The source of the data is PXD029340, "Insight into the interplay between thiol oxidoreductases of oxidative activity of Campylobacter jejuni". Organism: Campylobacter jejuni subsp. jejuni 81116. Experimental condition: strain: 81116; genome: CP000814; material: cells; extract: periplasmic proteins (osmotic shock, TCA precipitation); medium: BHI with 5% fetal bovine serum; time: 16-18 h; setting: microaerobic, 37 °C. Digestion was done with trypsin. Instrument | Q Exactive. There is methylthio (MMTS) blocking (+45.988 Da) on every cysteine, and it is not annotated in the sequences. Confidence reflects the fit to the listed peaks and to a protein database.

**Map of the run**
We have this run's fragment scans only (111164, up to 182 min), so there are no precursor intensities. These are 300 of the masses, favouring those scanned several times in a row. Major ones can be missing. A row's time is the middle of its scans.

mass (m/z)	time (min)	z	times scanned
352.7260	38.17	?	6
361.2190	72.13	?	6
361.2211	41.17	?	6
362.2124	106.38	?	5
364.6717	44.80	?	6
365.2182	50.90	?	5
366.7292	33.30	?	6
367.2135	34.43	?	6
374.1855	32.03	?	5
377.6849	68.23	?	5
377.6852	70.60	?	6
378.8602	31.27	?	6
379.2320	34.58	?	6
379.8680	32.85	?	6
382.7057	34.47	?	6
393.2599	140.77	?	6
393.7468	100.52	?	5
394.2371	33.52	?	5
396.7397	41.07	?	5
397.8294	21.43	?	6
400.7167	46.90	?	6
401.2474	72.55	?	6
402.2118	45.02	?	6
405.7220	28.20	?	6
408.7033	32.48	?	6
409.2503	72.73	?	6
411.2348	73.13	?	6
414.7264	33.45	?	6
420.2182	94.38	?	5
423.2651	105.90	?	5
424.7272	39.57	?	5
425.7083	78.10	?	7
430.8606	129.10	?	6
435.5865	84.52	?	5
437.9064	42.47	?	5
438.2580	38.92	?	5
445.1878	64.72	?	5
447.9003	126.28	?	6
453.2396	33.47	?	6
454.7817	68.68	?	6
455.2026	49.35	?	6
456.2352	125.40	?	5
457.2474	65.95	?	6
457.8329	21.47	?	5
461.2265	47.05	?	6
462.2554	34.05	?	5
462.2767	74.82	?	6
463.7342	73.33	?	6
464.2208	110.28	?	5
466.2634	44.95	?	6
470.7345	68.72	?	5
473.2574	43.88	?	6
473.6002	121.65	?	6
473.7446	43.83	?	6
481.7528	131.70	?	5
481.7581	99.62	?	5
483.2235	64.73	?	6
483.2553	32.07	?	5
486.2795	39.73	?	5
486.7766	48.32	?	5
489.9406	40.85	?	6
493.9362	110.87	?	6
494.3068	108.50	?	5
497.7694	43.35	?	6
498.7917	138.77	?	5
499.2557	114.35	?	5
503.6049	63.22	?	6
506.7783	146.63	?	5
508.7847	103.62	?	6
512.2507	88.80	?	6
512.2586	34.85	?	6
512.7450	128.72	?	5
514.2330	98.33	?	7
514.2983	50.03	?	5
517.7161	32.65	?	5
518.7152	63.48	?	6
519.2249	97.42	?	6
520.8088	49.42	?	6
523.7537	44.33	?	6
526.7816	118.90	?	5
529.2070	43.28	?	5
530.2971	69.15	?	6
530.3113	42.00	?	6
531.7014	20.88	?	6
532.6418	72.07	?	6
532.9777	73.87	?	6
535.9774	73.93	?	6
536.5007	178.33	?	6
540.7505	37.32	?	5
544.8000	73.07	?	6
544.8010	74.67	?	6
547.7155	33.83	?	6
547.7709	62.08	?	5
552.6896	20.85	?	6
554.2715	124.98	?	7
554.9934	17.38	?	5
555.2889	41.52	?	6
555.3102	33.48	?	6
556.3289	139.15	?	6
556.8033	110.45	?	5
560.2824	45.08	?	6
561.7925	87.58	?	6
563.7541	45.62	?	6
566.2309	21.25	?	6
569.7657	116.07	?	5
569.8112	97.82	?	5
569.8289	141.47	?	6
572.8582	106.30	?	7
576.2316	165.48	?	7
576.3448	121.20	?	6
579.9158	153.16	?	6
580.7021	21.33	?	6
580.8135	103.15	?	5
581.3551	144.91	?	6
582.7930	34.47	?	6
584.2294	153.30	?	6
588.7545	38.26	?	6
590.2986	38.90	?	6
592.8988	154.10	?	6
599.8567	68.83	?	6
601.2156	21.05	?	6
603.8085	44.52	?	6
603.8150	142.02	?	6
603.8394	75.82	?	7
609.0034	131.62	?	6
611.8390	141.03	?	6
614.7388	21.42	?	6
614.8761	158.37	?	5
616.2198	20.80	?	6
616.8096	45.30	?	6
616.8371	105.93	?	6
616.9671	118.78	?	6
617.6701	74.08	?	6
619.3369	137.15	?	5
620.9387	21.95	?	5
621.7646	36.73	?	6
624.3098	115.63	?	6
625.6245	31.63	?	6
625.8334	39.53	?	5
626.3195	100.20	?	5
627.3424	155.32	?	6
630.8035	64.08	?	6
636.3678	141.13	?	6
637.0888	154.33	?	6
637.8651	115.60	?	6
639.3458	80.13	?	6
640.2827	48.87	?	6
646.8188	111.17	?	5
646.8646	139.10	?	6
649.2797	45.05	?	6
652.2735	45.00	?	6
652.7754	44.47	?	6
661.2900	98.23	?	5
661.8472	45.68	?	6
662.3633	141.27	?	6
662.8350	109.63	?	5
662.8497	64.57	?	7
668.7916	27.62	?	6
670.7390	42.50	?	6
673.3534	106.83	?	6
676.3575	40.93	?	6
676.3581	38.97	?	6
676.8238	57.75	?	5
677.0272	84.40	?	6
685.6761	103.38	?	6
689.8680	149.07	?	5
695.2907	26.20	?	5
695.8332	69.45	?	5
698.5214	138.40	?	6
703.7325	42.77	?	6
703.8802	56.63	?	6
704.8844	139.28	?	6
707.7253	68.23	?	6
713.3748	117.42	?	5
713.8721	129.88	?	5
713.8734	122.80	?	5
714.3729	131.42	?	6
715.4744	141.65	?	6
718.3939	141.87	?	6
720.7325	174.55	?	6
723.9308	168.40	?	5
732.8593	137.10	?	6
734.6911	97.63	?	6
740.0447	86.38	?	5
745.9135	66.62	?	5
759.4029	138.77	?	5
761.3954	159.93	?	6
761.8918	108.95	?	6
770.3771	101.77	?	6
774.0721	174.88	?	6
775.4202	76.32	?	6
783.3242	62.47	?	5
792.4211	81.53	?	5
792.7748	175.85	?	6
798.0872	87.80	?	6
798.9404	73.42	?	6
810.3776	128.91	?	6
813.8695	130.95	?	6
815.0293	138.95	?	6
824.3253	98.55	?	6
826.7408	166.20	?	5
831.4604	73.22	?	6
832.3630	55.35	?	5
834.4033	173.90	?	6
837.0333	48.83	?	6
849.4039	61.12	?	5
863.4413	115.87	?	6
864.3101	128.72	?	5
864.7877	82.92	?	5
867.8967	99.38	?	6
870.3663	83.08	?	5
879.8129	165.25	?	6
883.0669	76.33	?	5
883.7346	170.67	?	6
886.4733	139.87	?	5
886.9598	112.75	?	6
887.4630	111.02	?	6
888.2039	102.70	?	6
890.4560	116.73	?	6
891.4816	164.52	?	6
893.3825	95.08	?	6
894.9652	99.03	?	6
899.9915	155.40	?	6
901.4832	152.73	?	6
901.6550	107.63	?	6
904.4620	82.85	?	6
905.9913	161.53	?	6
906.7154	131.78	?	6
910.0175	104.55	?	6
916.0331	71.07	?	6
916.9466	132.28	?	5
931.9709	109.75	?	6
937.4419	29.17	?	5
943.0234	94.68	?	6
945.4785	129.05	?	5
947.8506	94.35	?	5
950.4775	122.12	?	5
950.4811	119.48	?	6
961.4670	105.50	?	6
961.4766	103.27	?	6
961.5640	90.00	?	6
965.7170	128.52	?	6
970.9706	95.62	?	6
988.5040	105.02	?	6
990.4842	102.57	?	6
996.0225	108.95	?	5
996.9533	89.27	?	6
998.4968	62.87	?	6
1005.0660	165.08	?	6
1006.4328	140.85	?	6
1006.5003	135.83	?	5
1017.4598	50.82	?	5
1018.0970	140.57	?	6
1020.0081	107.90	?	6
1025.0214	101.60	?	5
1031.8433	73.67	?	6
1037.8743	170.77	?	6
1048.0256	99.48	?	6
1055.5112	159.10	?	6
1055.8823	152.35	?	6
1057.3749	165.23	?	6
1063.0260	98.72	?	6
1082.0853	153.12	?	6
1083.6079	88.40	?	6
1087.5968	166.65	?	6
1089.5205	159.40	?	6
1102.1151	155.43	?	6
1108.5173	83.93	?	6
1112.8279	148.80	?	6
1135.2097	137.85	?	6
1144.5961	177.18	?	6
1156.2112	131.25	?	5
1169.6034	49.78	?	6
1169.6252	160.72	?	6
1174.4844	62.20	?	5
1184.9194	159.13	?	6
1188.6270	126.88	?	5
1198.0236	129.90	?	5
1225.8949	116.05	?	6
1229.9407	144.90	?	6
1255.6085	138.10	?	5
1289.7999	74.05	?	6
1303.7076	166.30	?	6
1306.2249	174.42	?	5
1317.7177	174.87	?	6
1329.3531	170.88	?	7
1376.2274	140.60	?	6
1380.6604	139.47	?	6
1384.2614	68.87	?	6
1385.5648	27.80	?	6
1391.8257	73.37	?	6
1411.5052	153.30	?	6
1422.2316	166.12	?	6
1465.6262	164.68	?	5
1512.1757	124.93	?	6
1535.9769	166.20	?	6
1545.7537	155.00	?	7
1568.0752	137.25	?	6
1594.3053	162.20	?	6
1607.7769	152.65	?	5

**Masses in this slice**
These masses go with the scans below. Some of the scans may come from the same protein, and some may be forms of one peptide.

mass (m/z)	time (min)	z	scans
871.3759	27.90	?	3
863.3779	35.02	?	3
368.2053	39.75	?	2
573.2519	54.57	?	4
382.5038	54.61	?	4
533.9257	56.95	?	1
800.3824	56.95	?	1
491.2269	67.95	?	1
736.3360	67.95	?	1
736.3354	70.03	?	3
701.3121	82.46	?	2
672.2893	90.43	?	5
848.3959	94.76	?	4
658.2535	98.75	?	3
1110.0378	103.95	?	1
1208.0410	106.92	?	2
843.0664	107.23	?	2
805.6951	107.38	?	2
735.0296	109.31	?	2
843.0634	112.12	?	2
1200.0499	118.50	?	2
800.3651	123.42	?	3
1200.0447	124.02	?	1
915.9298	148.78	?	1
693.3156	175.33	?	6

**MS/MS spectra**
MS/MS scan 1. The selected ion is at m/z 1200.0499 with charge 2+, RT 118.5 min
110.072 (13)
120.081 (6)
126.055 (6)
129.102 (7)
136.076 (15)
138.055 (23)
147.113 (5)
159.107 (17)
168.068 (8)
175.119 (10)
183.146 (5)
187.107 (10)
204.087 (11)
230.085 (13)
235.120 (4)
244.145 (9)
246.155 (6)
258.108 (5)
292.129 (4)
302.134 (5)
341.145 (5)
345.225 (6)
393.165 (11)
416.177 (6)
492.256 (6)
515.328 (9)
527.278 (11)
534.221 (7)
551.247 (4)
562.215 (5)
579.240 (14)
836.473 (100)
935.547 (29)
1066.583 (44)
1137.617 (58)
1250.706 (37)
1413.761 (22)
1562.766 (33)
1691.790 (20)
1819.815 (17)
Matched peaks: [(175.119, "y1+"), (246.155, "y2+"), (345.225, "y3+"), (515.328, "y5+"), (836.473, "y8+"), (935.547, "y9+"), (1066.583, "y10+"), (1137.617, "y11+"), (1250.706, "y12+"), (1413.761, "y13+"), (1562.766, "y14+"), (1691.790, "y15+"), (187.107, "b2+"), (302.134, "b3+"), (562.215, "b5-H2O+"), (258.108, "QE internal"), (292.129, "YQ internal"), (492.256, "PSHAV internal"), (110.072, "H immonium"), (136.076, "Y immonium")]
Best match: SVDDYQECYLAMVPSHAVVAR
Posterior probability: 0.90

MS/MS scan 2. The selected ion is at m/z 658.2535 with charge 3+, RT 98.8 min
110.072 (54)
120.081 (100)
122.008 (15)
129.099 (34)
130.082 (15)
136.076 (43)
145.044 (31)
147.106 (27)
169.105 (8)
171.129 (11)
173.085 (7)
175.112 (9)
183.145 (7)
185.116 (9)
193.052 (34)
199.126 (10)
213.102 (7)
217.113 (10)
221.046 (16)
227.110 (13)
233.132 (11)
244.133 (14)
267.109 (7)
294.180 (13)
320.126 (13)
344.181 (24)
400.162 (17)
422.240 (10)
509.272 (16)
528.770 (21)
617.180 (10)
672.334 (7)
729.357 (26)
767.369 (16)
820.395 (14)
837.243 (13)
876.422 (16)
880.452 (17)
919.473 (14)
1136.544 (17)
Matched peaks: [(294.180, "y2+"), (422.240, "y4+"), (509.272, "y5+"), (672.334, "y6+"), (729.357, "y7+"), (876.422, "y8+"), (1136.544, "y10+"), (122.008, "a1+"), (267.109, "HE internal"), (110.072, "H immonium"), (120.081, "F immonium"), (136.076, "Y immonium")]
Best match: CACSNHEPYFGYSGAFK
Posterior probability: 0.90

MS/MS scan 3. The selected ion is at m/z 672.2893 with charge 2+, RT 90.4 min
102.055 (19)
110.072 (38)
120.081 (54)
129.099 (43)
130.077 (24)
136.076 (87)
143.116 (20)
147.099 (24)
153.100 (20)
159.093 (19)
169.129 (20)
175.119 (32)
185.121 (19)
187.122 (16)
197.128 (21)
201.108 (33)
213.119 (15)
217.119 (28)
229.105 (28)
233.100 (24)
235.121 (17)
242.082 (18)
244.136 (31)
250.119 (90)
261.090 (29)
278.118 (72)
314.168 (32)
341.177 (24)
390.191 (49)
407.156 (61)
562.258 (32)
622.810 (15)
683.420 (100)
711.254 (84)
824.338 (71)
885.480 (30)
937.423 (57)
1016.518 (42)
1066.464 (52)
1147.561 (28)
Matched peaks: [(175.119, "y1+"), (562.258, "y5+"), (711.254, "y6+"), (824.338, "y7+"), (937.423, "y8+"), (1066.464, "y9+"), (407.156, "b3+"), (250.119, "a2+"), (102.055, "E immonium"), (136.076, "Y immonium")]
Best match: NYELLCGDNTR
Posterior probability: 0.99

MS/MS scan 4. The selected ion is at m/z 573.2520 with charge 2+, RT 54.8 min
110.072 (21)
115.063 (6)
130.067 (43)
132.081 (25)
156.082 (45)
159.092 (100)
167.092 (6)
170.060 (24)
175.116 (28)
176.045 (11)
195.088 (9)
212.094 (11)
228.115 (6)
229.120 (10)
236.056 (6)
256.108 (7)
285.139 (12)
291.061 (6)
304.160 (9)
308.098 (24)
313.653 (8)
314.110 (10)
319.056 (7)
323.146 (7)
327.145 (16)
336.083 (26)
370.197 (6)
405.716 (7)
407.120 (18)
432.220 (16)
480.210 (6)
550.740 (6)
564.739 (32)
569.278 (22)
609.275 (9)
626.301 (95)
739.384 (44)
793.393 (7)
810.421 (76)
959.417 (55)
Matched peaks: [(175.116, "y1+"), (304.160, "y2+"), (432.220, "y3+"), (569.278, "y4+"), (285.139, "y4++"), (626.301, "y5+"), (313.653, "y5++"), (739.384, "y6+"), (370.197, "y6++"), (810.421, "y7+"), (405.716, "y7++"), (959.417, "y8+"), (480.210, "y8++"), (336.083, "b2+"), (407.120, "b3+"), (609.275, "y5-NH3+"), (793.393, "y7-NH3+"), (564.739, "parent-NH3++"), (167.092, "GH-CO internal"), (195.088, "GH internal"), (323.146, "GHQ internal"), (110.072, "H immonium"), (159.092, "W immonium")]
Best match: WCAIGHQER
Posterior probability: 0.99

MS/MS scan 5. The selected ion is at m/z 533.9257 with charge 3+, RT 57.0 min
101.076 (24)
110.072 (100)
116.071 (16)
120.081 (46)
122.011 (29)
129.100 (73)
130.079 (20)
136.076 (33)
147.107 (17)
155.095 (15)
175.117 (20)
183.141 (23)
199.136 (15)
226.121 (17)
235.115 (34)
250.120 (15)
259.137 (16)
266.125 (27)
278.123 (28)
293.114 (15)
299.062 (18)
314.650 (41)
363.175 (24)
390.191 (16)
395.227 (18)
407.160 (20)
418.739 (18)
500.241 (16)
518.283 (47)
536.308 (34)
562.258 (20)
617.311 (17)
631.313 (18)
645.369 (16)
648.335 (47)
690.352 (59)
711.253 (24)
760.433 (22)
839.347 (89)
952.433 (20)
Matched peaks: [(690.352, "y6+"), (839.347, "y7+"), (952.433, "y8+"), (648.335, "b5+"), (226.121, "b2-NH3+"), (631.313, "b5-NH3+"), (136.076, "Y immonium")]
Best match: KNYELLCGDNTRK
Posterior probability: 0.90

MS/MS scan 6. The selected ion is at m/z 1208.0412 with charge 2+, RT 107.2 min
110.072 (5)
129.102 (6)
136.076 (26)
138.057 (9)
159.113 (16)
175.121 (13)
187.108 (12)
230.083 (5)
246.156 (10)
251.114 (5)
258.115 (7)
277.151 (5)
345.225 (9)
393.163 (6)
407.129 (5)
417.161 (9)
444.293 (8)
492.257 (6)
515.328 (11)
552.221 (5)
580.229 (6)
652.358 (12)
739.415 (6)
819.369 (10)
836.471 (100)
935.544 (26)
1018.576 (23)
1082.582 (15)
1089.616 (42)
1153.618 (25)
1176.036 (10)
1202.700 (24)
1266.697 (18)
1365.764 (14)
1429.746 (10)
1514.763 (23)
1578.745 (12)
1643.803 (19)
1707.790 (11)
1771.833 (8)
Relative to scan 1, this peptide measures about 15.98 Da heavier. Recurring here: scan 1's b2+, y1+, y2+, y3+, y5+, y8+ and y9+. Shifted by that mass: scan 1's y10+ to 1082.582, y11+ to 1153.618, y12+ to 1266.697, y13+ to 1429.746, y14+ to 1578.745.
Matched peaks: [(175.121, "y1+"), (246.156, "y2+"), (345.225, "y3+"), (444.293, "y4+"), (515.328, "y5+"), (739.415, "y7+"), (836.471, "y8+"), (935.544, "y9+"), (1082.582, "y10+"), (1153.618, "y11+"), (1266.697, "y12+"), (1429.746, "y13+"), (1578.745, "y14+"), (1707.790, "y15+"), (187.108, "b2+"), (417.161, "b4+"), (580.229, "b5+"), (1018.576, "y10-CH4SO+"), (1089.616, "y11-CH4SO+"), (1202.700, "y12-CH4SO+"), (1365.764, "y13-CH4SO+"), (1514.763, "y14-CH4SO+"), (1643.803, "y15-CH4SO+"), (159.113, "a2+"), (1176.036, "parent-CH4SO++"), (492.257, "PSHAV internal"), (110.072, "H immonium"), (136.076, "Y immonium")]
Best match: SVDDYQECYLAM(ox)VPSHAVVAR
Posterior probability: 0.99

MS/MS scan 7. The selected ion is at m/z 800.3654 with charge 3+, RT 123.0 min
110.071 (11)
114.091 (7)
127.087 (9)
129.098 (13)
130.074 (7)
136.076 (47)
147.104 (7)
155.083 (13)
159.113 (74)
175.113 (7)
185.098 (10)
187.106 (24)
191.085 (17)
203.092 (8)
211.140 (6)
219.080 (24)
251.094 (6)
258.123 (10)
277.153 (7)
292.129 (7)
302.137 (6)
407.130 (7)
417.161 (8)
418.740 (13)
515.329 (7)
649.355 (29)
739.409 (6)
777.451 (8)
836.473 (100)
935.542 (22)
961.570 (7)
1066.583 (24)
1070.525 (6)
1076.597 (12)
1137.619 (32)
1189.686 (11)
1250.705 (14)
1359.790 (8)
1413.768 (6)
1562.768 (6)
The same neutral mass as scan 1, at another charge, but 4 min later. The peaks in common include scan 1's y5+, y8+, y9+, y10+, y11+, y12+, y13+ and y14+.
Matched peaks: [(515.329, "y5+"), (836.473, "y8+"), (418.740, "y8++"), (935.542, "y9+"), (1066.583, "y10+"), (1137.619, "y11+"), (1250.705, "y12+"), (1413.768, "y13+"), (1562.768, "y14+"), (187.106, "b2+"), (302.137, "b3+"), (417.161, "b4+"), (159.113, "a2+"), (277.153, "YL internal"), (292.129, "YQ internal"), (110.071, "H immonium"), (136.076, "Y immonium")]
Best match: SVDDYQECYLAMVPSHAVVAR
Posterior probability: 0.99
Likely also present: M(ox)ATTTSTDNTGLLDALKPLYEK (3+, m/z 800.40): b2+ 219.080, y5+ 649.355, y6+ 777.451, y8+ 961.570, y9+ 1076.597, y10+ 1189.686, y12+ 1359.790

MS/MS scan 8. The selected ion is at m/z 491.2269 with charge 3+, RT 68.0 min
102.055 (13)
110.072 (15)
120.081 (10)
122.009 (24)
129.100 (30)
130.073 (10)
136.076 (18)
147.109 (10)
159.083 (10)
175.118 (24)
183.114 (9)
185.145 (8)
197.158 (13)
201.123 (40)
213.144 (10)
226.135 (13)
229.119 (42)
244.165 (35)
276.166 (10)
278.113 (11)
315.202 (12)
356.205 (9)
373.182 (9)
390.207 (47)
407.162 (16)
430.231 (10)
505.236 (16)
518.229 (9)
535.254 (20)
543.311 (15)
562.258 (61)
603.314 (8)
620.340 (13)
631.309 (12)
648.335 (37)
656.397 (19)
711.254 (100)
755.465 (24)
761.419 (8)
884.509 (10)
Against scan 3, this peptide measures about 128.09 Da heavier. The peaks in common include that scan's y1+, y5+ and y6+. Moved by the same mass: that scan's b3+ to 535.254 (b4+ here).
Matched peaks: [(175.118, "y1+"), (276.166, "y2+"), (390.207, "y3+"), (505.236, "y4+"), (562.258, "y5+"), (711.254, "y6+"), (535.254, "b4+"), (648.335, "b5+"), (761.419, "b6+"), (130.073, "y2-NH3++"), (373.182, "y3-NH3+"), (518.229, "b4-NH3+"), (631.309, "b5-NH3+"), (620.340, "a5+"), (278.113, "NY internal"), (102.055, "E immonium"), (136.076, "Y immonium")]
Best match: KNYELLCGDNTR
Posterior probability: 0.99

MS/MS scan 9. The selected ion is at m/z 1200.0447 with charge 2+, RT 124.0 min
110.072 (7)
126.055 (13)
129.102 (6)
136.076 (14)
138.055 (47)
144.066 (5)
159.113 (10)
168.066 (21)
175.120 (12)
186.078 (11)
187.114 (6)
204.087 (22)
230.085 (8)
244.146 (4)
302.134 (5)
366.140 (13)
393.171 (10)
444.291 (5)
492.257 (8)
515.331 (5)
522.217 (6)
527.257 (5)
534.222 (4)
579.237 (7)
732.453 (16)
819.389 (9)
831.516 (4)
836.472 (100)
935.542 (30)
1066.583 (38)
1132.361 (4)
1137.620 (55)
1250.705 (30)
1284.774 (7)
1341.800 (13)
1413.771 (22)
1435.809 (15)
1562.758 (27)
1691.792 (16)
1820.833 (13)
The same neutral mass as scan 7, in a different charge state. The peaks in common include scan 7's y5+, y8+, y9+, y10+, y11+, y12+, y13+ and y14+.
Matched peaks: [(175.120, "y1+"), (444.291, "y4+"), (515.331, "y5+"), (836.472, "y8+"), (935.542, "y9+"), (1066.583, "y10+"), (1137.620, "y11+"), (1250.705, "y12+"), (1413.771, "y13+"), (1562.758, "y14+"), (1691.792, "y15+"), (302.134, "b3+"), (1132.361, "b9-NH3+"), (159.113, "a2+"), (492.257, "PSHAV internal"), (110.072, "H immonium"), (136.076, "Y immonium")]
Best match: SVDDYQECYLAMVPSHAVVAR
Posterior probability: 0.99

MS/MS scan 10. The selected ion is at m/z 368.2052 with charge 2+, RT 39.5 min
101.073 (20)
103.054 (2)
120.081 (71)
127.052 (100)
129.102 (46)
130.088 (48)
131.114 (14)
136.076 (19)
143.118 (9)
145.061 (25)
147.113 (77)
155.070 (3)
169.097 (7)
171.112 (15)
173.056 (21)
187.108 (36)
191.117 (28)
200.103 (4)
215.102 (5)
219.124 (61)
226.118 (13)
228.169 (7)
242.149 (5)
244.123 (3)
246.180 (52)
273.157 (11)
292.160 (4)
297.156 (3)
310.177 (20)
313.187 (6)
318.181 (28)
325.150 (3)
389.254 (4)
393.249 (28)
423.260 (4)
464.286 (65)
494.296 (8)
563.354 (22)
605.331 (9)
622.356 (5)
Matched peaks: [(147.113, "y1+"), (246.180, "y2+"), (393.249, "y3+"), (464.286, "y4+"), (563.354, "y5+"), (173.056, "b2+"), (129.102, "y1-H2O+"), (130.088, "y1-NH3+"), (228.169, "y2-H2O+"), (325.150, "b4-H2O+"), (145.061, "a2+"), (143.118, "VA-CO internal"), (171.112, "VA internal"), (187.108, "DV-CO internal"), (215.102, "DV internal"), (318.181, "VAF internal"), (120.081, "F immonium")]
Best match: GDVAFVK
Posterior probability: 0.90

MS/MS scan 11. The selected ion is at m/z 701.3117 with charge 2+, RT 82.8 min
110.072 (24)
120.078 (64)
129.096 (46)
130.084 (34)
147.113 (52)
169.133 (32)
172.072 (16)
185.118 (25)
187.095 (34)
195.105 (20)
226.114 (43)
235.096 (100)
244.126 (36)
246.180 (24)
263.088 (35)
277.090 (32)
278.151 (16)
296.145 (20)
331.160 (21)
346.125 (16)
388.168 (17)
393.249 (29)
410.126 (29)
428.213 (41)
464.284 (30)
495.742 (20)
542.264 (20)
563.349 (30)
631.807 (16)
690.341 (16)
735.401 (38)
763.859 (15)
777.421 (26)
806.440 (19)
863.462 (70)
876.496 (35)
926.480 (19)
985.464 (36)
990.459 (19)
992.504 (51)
Against scan 10, this peptide measures about 666.21 Da heavier. Recurring here: that scan's y1+, y2+, y3+, y4+ and y5+.
Matched peaks: [(147.113, "y1+"), (246.180, "y2+"), (393.249, "y3+"), (464.284, "y4+"), (563.349, "y5+"), (735.401, "y7+"), (806.440, "y8+"), (863.462, "y9+"), (992.504, "y10+"), (263.088, "b2+"), (410.126, "b3+"), (130.084, "y1-NH3+"), (346.125, "b3-CH4SO+"), (235.096, "a2+")]
Best match: CLM(ox)EGAGDVAFVK
Posterior probability: 0.99

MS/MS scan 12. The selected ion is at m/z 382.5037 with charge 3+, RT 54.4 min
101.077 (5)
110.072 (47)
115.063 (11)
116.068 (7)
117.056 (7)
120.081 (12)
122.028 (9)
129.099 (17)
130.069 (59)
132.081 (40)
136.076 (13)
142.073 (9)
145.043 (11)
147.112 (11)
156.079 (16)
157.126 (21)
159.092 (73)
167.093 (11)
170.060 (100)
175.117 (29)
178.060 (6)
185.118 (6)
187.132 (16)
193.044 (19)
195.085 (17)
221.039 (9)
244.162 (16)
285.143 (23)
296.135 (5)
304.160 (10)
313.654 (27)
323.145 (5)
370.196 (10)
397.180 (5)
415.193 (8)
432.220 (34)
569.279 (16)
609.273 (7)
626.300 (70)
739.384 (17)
Same neutral mass as scan 4, in a different charge state and at about the same time. The peaks in common include that scan's y2+, y3+, y4+, y4++, y5+, y5++, y6+ and y6++.
Matched peaks: [(175.117, "y1+"), (304.160, "y2+"), (432.220, "y3+"), (569.279, "y4+"), (285.143, "y4++"), (626.300, "y5+"), (313.654, "y5++"), (739.384, "y6+"), (370.196, "y6++"), (415.193, "y3-NH3+"), (609.273, "y5-NH3+"), (323.145, "GHQ internal"), (110.072, "H immonium"), (159.092, "W immonium")]
Best match: WCAIGHQER
Posterior probability: 0.99

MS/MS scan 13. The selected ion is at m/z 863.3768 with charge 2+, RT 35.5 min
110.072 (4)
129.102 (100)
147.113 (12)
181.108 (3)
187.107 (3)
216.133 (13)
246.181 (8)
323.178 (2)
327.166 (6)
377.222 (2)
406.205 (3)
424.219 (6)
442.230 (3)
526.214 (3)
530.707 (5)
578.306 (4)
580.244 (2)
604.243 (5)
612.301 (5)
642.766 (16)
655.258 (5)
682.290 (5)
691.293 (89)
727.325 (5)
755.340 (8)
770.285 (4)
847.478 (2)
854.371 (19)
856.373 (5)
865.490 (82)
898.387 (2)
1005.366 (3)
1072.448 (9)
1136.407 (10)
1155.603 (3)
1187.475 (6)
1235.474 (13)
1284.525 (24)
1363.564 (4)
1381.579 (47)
Matched peaks: [(147.113, "y1+"), (246.181, "y2+"), (377.222, "y3+"), (526.214, "y4+"), (655.258, "y5+"), (770.285, "y6+"), (898.387, "y7+"), (1072.448, "y9+"), (1187.475, "y10+"), (1284.525, "y11+"), (642.766, "y11++"), (1381.579, "y12+"), (691.293, "y12++"), (755.340, "y13++"), (442.230, "b4+"), (129.102, "y1-H2O+"), (1363.564, "y12-H2O+"), (682.290, "y12-H2O++"), (327.166, "b3-H2O+"), (424.219, "b4-H2O+"), (854.371, "parent-H2O++"), (216.133, "SK internal"), (612.301, "PPDSSK internal")]
Best match: ESKPPDSSKDECMVK
Posterior probability: 0.99

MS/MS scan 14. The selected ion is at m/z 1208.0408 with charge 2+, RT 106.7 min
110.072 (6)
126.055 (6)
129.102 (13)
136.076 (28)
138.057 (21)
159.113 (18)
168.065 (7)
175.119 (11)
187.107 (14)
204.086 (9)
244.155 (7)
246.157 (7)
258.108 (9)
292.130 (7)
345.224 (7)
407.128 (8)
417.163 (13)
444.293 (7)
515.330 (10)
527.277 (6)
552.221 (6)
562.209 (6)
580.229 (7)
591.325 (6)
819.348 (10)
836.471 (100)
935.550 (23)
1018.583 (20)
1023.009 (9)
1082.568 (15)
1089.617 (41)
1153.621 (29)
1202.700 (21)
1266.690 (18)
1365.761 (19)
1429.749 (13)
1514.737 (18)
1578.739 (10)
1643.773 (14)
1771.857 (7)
Same precursor as scan 6. The peaks in common include scan 6's y5+, y8+, y9+, y10+, y11+, y12+, y13+ and y14+.
Matched peaks: [(175.119, "y1+"), (246.157, "y2+"), (345.224, "y3+"), (444.293, "y4+"), (515.330, "y5+"), (836.471, "y8+"), (935.550, "y9+"), (1082.568, "y10+"), (1153.621, "y11+"), (1266.690, "y12+"), (1429.749, "y13+"), (1578.739, "y14+"), (187.107, "b2+"), (417.163, "b4+"), (580.229, "b5+"), (1018.583, "y10-CH4SO+"), (1089.617, "y11-CH4SO+"), (1202.700, "y12-CH4SO+"), (1365.761, "y13-CH4SO+"), (1771.857, "y16-CH4SO+"), (562.209, "b5-H2O+"), (159.113, "a2+"), (258.108, "QE internal"), (292.130, "YQ internal"), (591.325, "PSHAVV internal"), (110.072, "H immonium"), (136.076, "Y immonium")]
Best match: SVDDYQECYLAM(ox)VPSHAVVAR
Posterior probability: 0.99

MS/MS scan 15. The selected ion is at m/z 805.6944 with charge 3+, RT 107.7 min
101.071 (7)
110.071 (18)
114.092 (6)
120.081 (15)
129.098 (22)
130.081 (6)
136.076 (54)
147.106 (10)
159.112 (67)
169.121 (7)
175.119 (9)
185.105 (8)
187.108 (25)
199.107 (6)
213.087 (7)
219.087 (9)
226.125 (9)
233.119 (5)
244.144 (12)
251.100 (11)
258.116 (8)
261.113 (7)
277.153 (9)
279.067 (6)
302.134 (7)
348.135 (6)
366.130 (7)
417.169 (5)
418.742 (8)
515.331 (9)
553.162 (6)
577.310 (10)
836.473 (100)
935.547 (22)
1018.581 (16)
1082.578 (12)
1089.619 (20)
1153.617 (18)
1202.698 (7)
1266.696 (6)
Same neutral mass as scan 14, at another charge. Recurring here: that scan's b2+, y1+, y5+, y8+, y9+, y10+, y11+ and y12+.
Matched peaks: [(175.119, "y1+"), (515.331, "y5+"), (836.473, "y8+"), (418.742, "y8++"), (935.547, "y9+"), (1082.578, "y10+"), (1153.617, "y11+"), (577.310, "y11++"), (1266.696, "y12+"), (187.108, "b2+"), (302.134, "b3+"), (1018.581, "y10-CH4SO+"), (1089.619, "y11-CH4SO+"), (1202.698, "y12-CH4SO+"), (159.112, "a2+"), (277.153, "YL internal"), (101.071, "Q immonium"), (110.071, "H immonium"), (136.076, "Y immonium")]
Best match: SVDDYQECYLAM(ox)VPSHAVVAR
Posterior probability: 0.99

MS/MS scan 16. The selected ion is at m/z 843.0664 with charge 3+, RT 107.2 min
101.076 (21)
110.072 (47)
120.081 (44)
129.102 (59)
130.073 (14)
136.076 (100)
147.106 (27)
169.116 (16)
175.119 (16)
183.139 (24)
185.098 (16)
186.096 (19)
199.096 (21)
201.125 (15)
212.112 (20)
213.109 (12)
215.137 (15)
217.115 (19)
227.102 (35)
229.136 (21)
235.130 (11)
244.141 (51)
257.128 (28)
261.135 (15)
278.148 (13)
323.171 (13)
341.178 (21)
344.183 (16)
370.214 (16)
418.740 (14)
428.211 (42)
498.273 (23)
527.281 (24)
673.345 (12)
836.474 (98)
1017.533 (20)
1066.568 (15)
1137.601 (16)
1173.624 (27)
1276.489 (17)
Compared with scan 15, the neutral mass is about 112.12 Da heavier. Shared peaks include scan 15's y1+, y8+ and y8++.
Matched peaks: [(175.119, "y1+"), (370.214, "y7++"), (836.474, "y8+"), (418.740, "y8++"), (110.072, "H immonium"), (136.076, "Y immonium")]
Best match: KSVDDYQECYLAMVPSHAVVAR
Posterior probability: 0.60
Other contenders: none of these (confidence 0.40)

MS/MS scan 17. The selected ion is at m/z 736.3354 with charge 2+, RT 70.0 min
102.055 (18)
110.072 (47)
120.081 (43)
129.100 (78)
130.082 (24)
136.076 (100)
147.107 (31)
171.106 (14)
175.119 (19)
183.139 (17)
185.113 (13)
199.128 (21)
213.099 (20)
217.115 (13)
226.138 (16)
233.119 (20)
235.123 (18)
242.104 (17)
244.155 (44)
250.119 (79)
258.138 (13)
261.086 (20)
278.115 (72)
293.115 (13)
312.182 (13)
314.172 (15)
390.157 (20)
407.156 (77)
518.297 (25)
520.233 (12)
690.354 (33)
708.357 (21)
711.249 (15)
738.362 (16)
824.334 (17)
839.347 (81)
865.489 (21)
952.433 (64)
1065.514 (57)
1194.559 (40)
Relative to scan 3, this peptide measures about 128.09 Da heavier. Shared peaks include scan 3's b3+. Moved by the same mass: scan 3's y5+ to 690.354 (y6+ here), y7+ to 952.433 (y8+ here), y8+ to 1065.514 (y9+ here), y9+ to 1194.559 (y10+ here).
Matched peaks: [(518.297, "y4+"), (690.354, "y6+"), (952.433, "y8+"), (1065.514, "y9+"), (1194.559, "y10+"), (278.115, "b2+"), (407.156, "b3+"), (520.233, "b4+"), (839.347, "b7+"), (261.086, "b2-NH3+"), (250.119, "a2+"), (293.115, "YE internal"), (102.055, "E immonium"), (136.076, "Y immonium")]
Best match: NYELLCGDNTRK
Posterior probability: 0.99

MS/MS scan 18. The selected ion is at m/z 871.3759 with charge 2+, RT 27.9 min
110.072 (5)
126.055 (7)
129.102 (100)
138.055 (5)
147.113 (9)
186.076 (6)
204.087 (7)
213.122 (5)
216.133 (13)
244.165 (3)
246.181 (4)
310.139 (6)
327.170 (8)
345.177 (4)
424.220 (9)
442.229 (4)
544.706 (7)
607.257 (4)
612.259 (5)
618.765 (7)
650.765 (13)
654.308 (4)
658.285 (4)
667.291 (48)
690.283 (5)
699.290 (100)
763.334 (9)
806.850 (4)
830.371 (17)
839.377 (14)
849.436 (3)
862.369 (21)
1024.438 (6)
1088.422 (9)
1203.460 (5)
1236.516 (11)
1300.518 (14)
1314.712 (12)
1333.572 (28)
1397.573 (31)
Relative to scan 13, the neutral mass is about 16.00 Da heavier. Shared peaks include that scan's b4+, y1+ and y2+. Moved by the same mass, divided by the ion's charge: that scan's y10+ to 1203.460, y11+ to 1300.518, y11++ to 650.765, y12+ to 1397.573, y12++ to 699.290.
Matched peaks: [(147.113, "y1+"), (246.181, "y2+"), (1203.460, "y10+"), (1300.518, "y11+"), (650.765, "y11++"), (1397.573, "y12+"), (699.290, "y12++"), (763.334, "y13++"), (806.850, "y14++"), (345.177, "b3+"), (442.229, "b4+"), (654.308, "b6+"), (129.102, "y1-H2O+"), (607.257, "y5-CH4SO+"), (1024.438, "y9-CH4SO+"), (1236.516, "y11-CH4SO+"), (618.765, "y11-CH4SO++"), (1333.572, "y12-CH4SO+"), (667.291, "y12-CH4SO++"), (690.283, "y12-H2O++"), (424.220, "b4-H2O+"), (839.377, "parent-CH4SO++"), (862.369, "parent-H2O++"), (216.133, "SK internal"), (310.139, "PPD internal")]
Best match: ESKPPDSSKDECM(ox)VK
Posterior probability: 0.99

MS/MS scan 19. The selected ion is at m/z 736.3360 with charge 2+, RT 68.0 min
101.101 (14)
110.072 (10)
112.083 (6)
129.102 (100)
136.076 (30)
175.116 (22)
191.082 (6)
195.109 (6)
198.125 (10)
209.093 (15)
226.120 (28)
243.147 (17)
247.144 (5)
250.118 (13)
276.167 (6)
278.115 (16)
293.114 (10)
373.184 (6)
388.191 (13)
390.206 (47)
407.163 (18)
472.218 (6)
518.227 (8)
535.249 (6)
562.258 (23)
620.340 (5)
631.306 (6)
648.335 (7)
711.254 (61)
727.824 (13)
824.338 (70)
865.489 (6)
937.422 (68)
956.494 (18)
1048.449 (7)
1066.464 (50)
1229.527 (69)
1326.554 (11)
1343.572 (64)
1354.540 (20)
Same neutral mass as scan 8, at another charge and at about the same time. Recurring here: scan 8's b4+, b5+, y1+, y2+, y3+, y5+ and y6+.
Matched peaks: [(175.116, "y1+"), (276.167, "y2+"), (390.206, "y3+"), (562.258, "y5+"), (711.254, "y6+"), (824.338, "y7+"), (937.422, "y8+"), (1066.464, "y9+"), (1229.527, "y10+"), (1343.572, "y11+"), (243.147, "b2+"), (535.249, "b4+"), (648.335, "b5+"), (373.184, "y3-NH3+"), (1048.449, "y9-H2O+"), (1326.554, "y11-NH3+"), (226.120, "b2-NH3+"), (518.227, "b4-NH3+"), (631.306, "b5-NH3+"), (620.340, "a5+"), (727.824, "parent-NH3++"), (250.118, "NY-CO internal"), (278.115, "NY internal"), (293.114, "YE internal"), (136.076, "Y immonium")]
Best match: KNYELLCGDNTR
Posterior probability: 0.99

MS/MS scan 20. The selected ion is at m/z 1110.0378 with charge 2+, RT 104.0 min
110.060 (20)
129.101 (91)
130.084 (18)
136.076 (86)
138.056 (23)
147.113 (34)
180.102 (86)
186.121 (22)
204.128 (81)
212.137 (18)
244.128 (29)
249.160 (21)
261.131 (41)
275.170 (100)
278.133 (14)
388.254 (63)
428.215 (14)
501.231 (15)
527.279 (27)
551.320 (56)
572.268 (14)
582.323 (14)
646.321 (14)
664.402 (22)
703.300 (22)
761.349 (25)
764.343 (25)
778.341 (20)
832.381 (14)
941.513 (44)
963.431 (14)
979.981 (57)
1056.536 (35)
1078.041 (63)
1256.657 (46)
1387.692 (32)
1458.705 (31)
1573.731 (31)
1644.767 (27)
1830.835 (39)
Matched peaks: [(147.113, "y1+"), (275.170, "y3+"), (388.254, "y4+"), (551.320, "y5+"), (664.402, "y6+"), (941.513, "y9+"), (1056.536, "y10+"), (1256.657, "y12+"), (1387.692, "y13+"), (1458.705, "y14+"), (1573.731, "y15+"), (1644.767, "y16+"), (1830.835, "y18+"), (979.981, "y19++"), (261.131, "b2+"), (646.321, "b6+"), (761.349, "b7+"), (832.381, "b8+"), (963.431, "b9+"), (778.341, "b15++"), (129.101, "y1-H2O+"), (130.084, "y1-NH3+"), (582.323, "b6-CH4SO+"), (1078.041, "parent-CH4SO++"), (136.076, "Y immonium")]
Best match: IM(ox)KGEADAMSLDGGYLYIAGK
Posterior probability: 0.99

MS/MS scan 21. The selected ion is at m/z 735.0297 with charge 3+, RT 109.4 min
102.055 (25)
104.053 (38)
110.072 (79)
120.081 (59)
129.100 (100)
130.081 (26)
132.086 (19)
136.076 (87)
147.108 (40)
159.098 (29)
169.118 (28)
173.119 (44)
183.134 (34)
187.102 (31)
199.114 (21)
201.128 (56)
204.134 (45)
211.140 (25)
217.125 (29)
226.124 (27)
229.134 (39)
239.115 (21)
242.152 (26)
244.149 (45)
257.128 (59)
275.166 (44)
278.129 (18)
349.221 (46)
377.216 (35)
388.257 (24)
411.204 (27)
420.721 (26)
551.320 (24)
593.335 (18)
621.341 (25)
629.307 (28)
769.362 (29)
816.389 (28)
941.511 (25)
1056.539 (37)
Compared with scan 20, this peptide measures about 15.99 Da lighter. Shared peaks include scan 20's y4+, y5+, y9+ and y10+. Moved by the same mass: scan 20's b8+ to 816.389.
Matched peaks: [(204.134, "y2+"), (388.257, "y4+"), (551.320, "y5+"), (941.511, "y9+"), (1056.539, "y10+"), (816.389, "b8+"), (242.152, "IAG internal"), (102.055, "E immonium"), (104.053, "M immonium"), (136.076, "Y immonium")]
Best match: IMKGEADAMSLDGGYLYIAGK
Posterior probability: 0.90

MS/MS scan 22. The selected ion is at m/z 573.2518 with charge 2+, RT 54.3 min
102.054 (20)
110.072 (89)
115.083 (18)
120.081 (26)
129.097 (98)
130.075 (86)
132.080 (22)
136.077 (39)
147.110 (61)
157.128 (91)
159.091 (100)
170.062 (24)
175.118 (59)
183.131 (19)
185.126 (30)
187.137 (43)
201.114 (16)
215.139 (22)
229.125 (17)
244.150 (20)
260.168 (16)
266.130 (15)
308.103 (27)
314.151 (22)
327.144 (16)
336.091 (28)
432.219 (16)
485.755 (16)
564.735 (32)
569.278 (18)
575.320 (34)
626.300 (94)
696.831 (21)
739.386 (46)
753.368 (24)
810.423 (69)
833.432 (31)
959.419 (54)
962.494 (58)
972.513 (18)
The same neutral mass as scan 12, in a different charge state and at about the same time. Recurring here: scan 12's y1+, y3+, y4+, y5+ and y6+.
Matched peaks: [(175.118, "y1+"), (432.219, "y3+"), (569.278, "y4+"), (626.300, "y5+"), (739.386, "y6+"), (810.423, "y7+"), (959.419, "y8+"), (564.735, "parent-NH3++"), (102.054, "E immonium"), (110.072, "H immonium"), (159.091, "W immonium")]
Best match: WCAIGHQER
Posterior probability: 0.99

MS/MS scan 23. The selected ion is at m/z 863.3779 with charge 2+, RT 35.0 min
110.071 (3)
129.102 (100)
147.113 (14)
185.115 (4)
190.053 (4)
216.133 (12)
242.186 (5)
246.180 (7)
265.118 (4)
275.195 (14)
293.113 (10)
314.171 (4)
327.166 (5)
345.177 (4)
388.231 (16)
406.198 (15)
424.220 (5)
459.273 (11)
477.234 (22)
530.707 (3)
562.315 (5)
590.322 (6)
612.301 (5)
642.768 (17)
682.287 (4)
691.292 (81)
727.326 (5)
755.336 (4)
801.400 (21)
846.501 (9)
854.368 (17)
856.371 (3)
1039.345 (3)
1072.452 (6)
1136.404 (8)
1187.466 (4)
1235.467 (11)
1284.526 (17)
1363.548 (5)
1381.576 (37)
Same precursor as scan 13. Shared peaks include that scan's y2+, y9+, y10+, y11+, y11++, y12+, y12++ and y13++.
Matched peaks: [(147.113, "y1+"), (246.180, "y2+"), (1072.452, "y9+"), (1187.466, "y10+"), (1284.526, "y11+"), (642.768, "y11++"), (1381.576, "y12+"), (691.292, "y12++"), (755.336, "y13++"), (345.177, "b3+"), (129.102, "y1-H2O+"), (682.287, "y12-H2O++"), (327.166, "b3-H2O+"), (424.220, "b4-H2O+"), (854.368, "parent-H2O++"), (216.133, "SK internal"), (612.301, "PPDSSK internal")]
Best match: ESKPPDSSKDECMVK
Posterior probability: 0.99

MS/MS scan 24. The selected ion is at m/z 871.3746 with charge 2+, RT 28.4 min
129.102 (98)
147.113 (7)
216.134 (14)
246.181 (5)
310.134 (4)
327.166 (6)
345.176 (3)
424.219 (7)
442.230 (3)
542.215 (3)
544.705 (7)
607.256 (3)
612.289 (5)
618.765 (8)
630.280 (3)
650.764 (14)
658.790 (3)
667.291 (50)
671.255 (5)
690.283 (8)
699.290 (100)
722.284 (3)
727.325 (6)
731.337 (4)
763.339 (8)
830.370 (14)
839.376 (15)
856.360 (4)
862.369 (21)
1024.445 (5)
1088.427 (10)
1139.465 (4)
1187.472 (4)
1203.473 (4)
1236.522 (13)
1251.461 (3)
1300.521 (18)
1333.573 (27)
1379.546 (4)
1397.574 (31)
Same precursor as scan 18. The peaks in common include that scan's y1+, y2+, y10+, y11+, y11++, y12+, y12++ and y13++.
Matched peaks: [(147.113, "y1+"), (246.181, "y2+"), (542.215, "y4+"), (671.255, "y5+"), (1203.473, "y10+"), (1300.521, "y11+"), (650.764, "y11++"), (1397.574, "y12+"), (699.290, "y12++"), (763.339, "y13++"), (345.176, "b3+"), (442.230, "b4+"), (129.102, "y1-H2O+"), (607.256, "y5-CH4SO+"), (722.284, "y6-CH4SO+"), (1024.445, "y9-CH4SO+"), (1139.465, "y10-CH4SO+"), (1236.522, "y11-CH4SO+"), (618.765, "y11-CH4SO++"), (1333.573, "y12-CH4SO+"), (667.291, "y12-CH4SO++"), (690.283, "y12-H2O++"), (731.337, "y13-CH4SO++"), (327.166, "b3-H2O+"), (424.219, "b4-H2O+"), (839.376, "parent-CH4SO++"), (862.369, "parent-H2O++"), (216.134, "SK internal")]
Best match: ESKPPDSSKDECM(ox)VK
Posterior probability: 0.99

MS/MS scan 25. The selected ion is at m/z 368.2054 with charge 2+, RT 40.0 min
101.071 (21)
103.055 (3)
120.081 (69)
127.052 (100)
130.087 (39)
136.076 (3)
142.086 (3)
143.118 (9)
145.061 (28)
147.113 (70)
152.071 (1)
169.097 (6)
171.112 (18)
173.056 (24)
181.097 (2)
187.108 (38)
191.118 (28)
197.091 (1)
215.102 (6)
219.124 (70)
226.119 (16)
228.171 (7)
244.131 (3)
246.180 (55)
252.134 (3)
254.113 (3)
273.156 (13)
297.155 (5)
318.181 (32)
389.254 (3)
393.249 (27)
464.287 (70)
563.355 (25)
Same precursor as scan 10. Shared peaks include that scan's b2+, y1+, y2+, y3+, y4+ and y5+.
Matched peaks: [(147.113, "y1+"), (246.180, "y2+"), (393.249, "y3+"), (464.287, "y4+"), (563.355, "y5+"), (173.056, "b2+"), (130.087, "y1-NH3+"), (228.171, "y2-H2O+"), (254.113, "b3-H2O+"), (145.061, "a2+"), (244.131, "a3+"), (143.118, "VA-CO internal"), (171.112, "VA internal"), (187.108, "DV-CO internal"), (215.102, "DV internal"), (318.181, "VAF internal"), (120.081, "F immonium")]
Best match: GDVAFVK
Posterior probability: 0.90

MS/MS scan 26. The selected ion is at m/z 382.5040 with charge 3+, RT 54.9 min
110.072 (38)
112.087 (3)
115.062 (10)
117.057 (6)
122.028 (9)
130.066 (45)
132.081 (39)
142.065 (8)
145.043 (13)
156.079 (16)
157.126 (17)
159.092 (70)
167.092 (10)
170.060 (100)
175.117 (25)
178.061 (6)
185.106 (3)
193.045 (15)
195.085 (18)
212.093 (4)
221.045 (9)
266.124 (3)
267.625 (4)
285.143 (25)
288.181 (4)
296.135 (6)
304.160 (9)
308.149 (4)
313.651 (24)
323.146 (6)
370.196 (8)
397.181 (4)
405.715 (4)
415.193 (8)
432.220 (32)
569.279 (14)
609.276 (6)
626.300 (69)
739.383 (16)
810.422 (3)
The same neutral mass as scan 4, in a different charge state and at about the same time. The peaks in common include that scan's y4+, y4++, y5+, y5++, y6+, y6++, y7+ and y7++.
Matched peaks: [(175.117, "y1+"), (304.160, "y2+"), (432.220, "y3+"), (569.279, "y4+"), (285.143, "y4++"), (626.300, "y5+"), (313.651, "y5++"), (739.383, "y6+"), (370.196, "y6++"), (810.422, "y7+"), (405.715, "y7++"), (415.193, "y3-NH3+"), (609.276, "y5-NH3+"), (266.124, "HQ internal"), (323.146, "GHQ internal"), (110.072, "H immonium"), (112.087, "R-NH3 immonium"), (159.092, "W immonium")]
Best match: WCAIGHQER
Posterior probability: 0.99

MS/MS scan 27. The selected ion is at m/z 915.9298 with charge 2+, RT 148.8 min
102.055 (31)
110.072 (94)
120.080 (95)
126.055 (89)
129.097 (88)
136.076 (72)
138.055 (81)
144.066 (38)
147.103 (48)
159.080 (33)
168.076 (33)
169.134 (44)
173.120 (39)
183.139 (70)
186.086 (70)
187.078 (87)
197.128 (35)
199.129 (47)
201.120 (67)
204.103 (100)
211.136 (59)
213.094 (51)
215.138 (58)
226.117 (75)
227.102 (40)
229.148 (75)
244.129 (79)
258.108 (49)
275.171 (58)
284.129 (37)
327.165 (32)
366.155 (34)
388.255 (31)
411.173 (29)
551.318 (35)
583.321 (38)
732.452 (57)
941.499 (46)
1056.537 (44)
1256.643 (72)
Relative to scan 21, this peptide measures about 372.22 Da lighter. The peaks in common include scan 21's y4+, y5+, y9+ and y10+.
Matched peaks: [(275.171, "y3+"), (388.255, "y4+"), (551.318, "y5+"), (941.499, "y9+"), (1056.537, "y10+"), (1256.643, "y12+"), (258.108, "b3+"), (102.055, "E immonium"), (136.076, "Y immonium")]
Best match: GEADAMSLDGGYLYIAGK
Posterior probability: 0.90

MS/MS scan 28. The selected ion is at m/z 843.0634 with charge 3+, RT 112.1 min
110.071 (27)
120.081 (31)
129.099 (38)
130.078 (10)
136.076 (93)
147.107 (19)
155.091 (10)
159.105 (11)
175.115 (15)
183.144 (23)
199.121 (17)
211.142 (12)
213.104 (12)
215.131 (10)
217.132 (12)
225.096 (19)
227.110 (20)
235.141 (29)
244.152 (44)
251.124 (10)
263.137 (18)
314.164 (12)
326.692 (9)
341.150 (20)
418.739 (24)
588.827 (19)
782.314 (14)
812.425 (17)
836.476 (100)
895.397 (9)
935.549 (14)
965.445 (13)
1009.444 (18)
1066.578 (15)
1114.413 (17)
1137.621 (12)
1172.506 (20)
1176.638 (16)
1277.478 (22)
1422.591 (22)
Relative to scan 1, the neutral mass is about 128.08 Da heavier. Shared peaks include scan 1's y8+, y9+, y10+ and y11+.
Matched peaks: [(326.692, "y6++"), (836.476, "y8+"), (418.739, "y8++"), (935.549, "y9+"), (1066.578, "y10+"), (1137.621, "y11+"), (1114.413, "b9+"), (1277.478, "b10+"), (110.071, "H immonium"), (136.076, "Y immonium")]
Best match: KSVDDYQECYLAMVPSHAVVAR
Posterior probability: 0.90

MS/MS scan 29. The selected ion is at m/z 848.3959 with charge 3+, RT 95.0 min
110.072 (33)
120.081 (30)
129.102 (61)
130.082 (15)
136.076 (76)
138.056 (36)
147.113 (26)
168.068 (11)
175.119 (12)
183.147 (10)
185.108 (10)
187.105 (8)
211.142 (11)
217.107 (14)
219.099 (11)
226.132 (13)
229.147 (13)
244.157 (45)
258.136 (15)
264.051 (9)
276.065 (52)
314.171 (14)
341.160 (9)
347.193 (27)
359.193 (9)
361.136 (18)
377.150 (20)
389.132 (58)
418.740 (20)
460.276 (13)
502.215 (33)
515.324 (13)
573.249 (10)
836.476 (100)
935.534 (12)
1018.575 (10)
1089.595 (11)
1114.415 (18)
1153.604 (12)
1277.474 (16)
Against scan 28, the neutral mass is about 16.00 Da heavier. Shared peaks include that scan's b9+, b10+, y8+, y8++ and y9+. Moved by the same mass: that scan's y11+ to 1153.604.
Matched peaks: [(175.119, "y1+"), (515.324, "y5+"), (836.476, "y8+"), (418.740, "y8++"), (935.534, "y9+"), (1153.604, "y11+"), (1114.415, "b9+"), (1277.474, "b10+"), (1018.575, "y10-CH4SO+"), (110.072, "H immonium"), (136.076, "Y immonium")]
Best match: KSVDDYQECYLAM(ox)VPSHAVVAR
Posterior probability: 0.90

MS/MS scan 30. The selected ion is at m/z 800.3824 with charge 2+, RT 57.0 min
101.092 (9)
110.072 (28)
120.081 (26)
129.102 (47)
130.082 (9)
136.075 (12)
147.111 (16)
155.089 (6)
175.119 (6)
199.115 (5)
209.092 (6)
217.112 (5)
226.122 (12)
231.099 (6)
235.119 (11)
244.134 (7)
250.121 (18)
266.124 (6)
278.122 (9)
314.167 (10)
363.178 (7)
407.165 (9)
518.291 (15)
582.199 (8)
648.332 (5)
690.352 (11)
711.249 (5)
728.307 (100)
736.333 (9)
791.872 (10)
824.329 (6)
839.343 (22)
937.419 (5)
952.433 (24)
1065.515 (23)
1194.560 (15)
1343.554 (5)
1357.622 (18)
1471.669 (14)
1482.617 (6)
The same neutral mass as scan 5, at another charge and at about the same time. Shared peaks include scan 5's b5+, y6+, y7+ and y8+.
Matched peaks: [(147.111, "y1+"), (690.352, "y6+"), (839.343, "y7+"), (952.433, "y8+"), (1065.515, "y9+"), (1194.560, "y10+"), (1357.622, "y11+"), (1471.669, "y12+"), (736.333, "y12++"), (648.332, "b5+"), (129.102, "y1-H2O+"), (226.122, "b2-NH3+"), (791.872, "parent-NH3++"), (136.075, "Y immonium")]
Best match: KNYELLCGDNTRK
Posterior probability: 0.99

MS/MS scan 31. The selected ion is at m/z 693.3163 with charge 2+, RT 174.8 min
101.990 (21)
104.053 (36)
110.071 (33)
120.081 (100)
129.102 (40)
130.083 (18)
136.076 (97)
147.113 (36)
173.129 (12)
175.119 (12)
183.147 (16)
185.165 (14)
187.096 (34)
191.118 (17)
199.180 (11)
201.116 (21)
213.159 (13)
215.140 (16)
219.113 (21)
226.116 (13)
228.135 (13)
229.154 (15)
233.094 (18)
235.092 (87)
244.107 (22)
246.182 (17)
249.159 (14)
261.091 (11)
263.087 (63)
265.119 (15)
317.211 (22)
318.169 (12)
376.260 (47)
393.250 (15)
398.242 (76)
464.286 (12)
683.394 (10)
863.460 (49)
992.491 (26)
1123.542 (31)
Relative to scan 11, the neutral mass is about 15.99 Da lighter. Shared peaks include scan 11's b2+, y1+, y2+, y3+, y4+ and y9+.
Matched peaks: [(147.113, "y1+"), (246.182, "y2+"), (393.250, "y3+"), (464.286, "y4+"), (863.460, "y9+"), (1123.542, "y11+"), (263.087, "b2+"), (129.102, "y1-H2O+"), (229.154, "y2-NH3+"), (235.092, "a2+"), (191.118, "AF-CO internal"), (219.113, "AF internal"), (233.094, "ME-CO internal"), (261.091, "ME internal"), (104.053, "M immonium"), (120.081, "F immonium")]
Best match: CLMEGAGDVAFVK
Posterior probability: 0.99

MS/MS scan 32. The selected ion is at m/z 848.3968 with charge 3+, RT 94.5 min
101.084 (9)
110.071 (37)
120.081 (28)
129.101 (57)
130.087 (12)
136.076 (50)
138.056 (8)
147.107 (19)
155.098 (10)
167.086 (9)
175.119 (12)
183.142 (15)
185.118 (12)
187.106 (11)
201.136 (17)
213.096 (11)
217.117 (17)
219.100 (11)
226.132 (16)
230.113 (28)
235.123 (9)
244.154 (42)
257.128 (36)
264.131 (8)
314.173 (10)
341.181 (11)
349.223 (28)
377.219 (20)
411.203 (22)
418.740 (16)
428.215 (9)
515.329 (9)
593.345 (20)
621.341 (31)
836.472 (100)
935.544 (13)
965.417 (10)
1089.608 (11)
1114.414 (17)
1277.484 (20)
Same precursor as scan 29. The peaks in common include that scan's b9+, b10+, y1+, y5+, y8+, y8++ and y9+.
Matched peaks: [(175.119, "y1+"), (515.329, "y5+"), (836.472, "y8+"), (418.740, "y8++"), (935.544, "y9+"), (965.417, "b8+"), (1114.414, "b9+"), (1277.484, "b10+"), (1089.608, "y11-CH4SO+"), (264.131, "b5-H2O++"), (110.071, "H immonium"), (136.076, "Y immonium")]
Best match: KSVDDYQECYLAM(ox)VPSHAVVAR
Posterior probability: 0.90

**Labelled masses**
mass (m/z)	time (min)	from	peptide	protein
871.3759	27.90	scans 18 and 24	ESKPPDSSKDECM(ox)VK	TF of Bos taurus, a contaminant
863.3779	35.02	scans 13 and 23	ESKPPDSSKDECMVK	TF of Bos taurus, a contaminant
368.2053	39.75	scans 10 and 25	GDVAFVK	TF of Bos taurus, a contaminant
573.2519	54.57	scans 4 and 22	WCAIGHQER	TF of Bos taurus, a contaminant
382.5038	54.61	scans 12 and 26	WCAIGHQER	TF of Bos taurus, a contaminant
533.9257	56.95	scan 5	KNYELLCGDNTRK	TF of Bos taurus, a contaminant
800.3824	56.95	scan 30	KNYELLCGDNTRK	TF of Bos taurus, a contaminant
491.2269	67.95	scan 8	KNYELLCGDNTR	TF of Bos taurus, a contaminant
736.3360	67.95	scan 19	KNYELLCGDNTR	TF of Bos taurus, a contaminant
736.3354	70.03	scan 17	NYELLCGDNTRK	TF of Bos taurus, a contaminant
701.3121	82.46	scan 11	CLM(ox)EGAGDVAFVK	TF of Bos taurus, a contaminant
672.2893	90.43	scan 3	NYELLCGDNTR	TF of Bos taurus, a contaminant
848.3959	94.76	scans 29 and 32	KSVDDYQECYLAM(ox)VPSHAVVAR	TF of Bos taurus, a contaminant
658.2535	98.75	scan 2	CACSNHEPYFGYSGAFK	TF of Bos taurus, a contaminant
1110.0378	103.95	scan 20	IM(ox)KGEADAMSLDGGYLYIAGK	TF of Bos taurus, a contaminant
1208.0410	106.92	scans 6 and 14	SVDDYQECYLAM(ox)VPSHAVVAR	TF of Bos taurus, a contaminant
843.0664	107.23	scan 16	KSVDDYQECYLAMVPSHAVVAR (uncertain)	TF of Bos taurus, a contaminant, if the peptide is right
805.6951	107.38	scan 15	SVDDYQECYLAM(ox)VPSHAVVAR	TF of Bos taurus, a contaminant
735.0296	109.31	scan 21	IMKGEADAMSLDGGYLYIAGK	TF of Bos taurus, a contaminant
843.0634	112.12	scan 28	KSVDDYQECYLAMVPSHAVVAR	TF of Bos taurus, a contaminant
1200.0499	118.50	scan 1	SVDDYQECYLAMVPSHAVVAR	TF of Bos taurus, a contaminant
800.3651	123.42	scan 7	SVDDYQECYLAMVPSHAVVAR	TF of Bos taurus, a contaminant
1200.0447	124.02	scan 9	SVDDYQECYLAMVPSHAVVAR	TF of Bos taurus, a contaminant
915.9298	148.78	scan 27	GEADAMSLDGGYLYIAGK	TF of Bos taurus, a contaminant
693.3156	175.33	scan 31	CLMEGAGDVAFVK	TF of Bos taurus, a contaminant

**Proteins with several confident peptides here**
- Scans 1, 2, 3, 4, 5, 6, 7, 8, 9, 10, 11, 12, 13, 14, 15, 17, 18, 19, 20, 21, 22, 23, 24, 25, 26, 27, 28, 29, 30, 31 and 32: 13 peptides of Serotransferrin (TF, Q29443, Bos taurus), a common contaminant. These scans cover residues 200-229, 244-277, 351-374 and 403-423 of its 704 residues. Scan 16 may belong here too.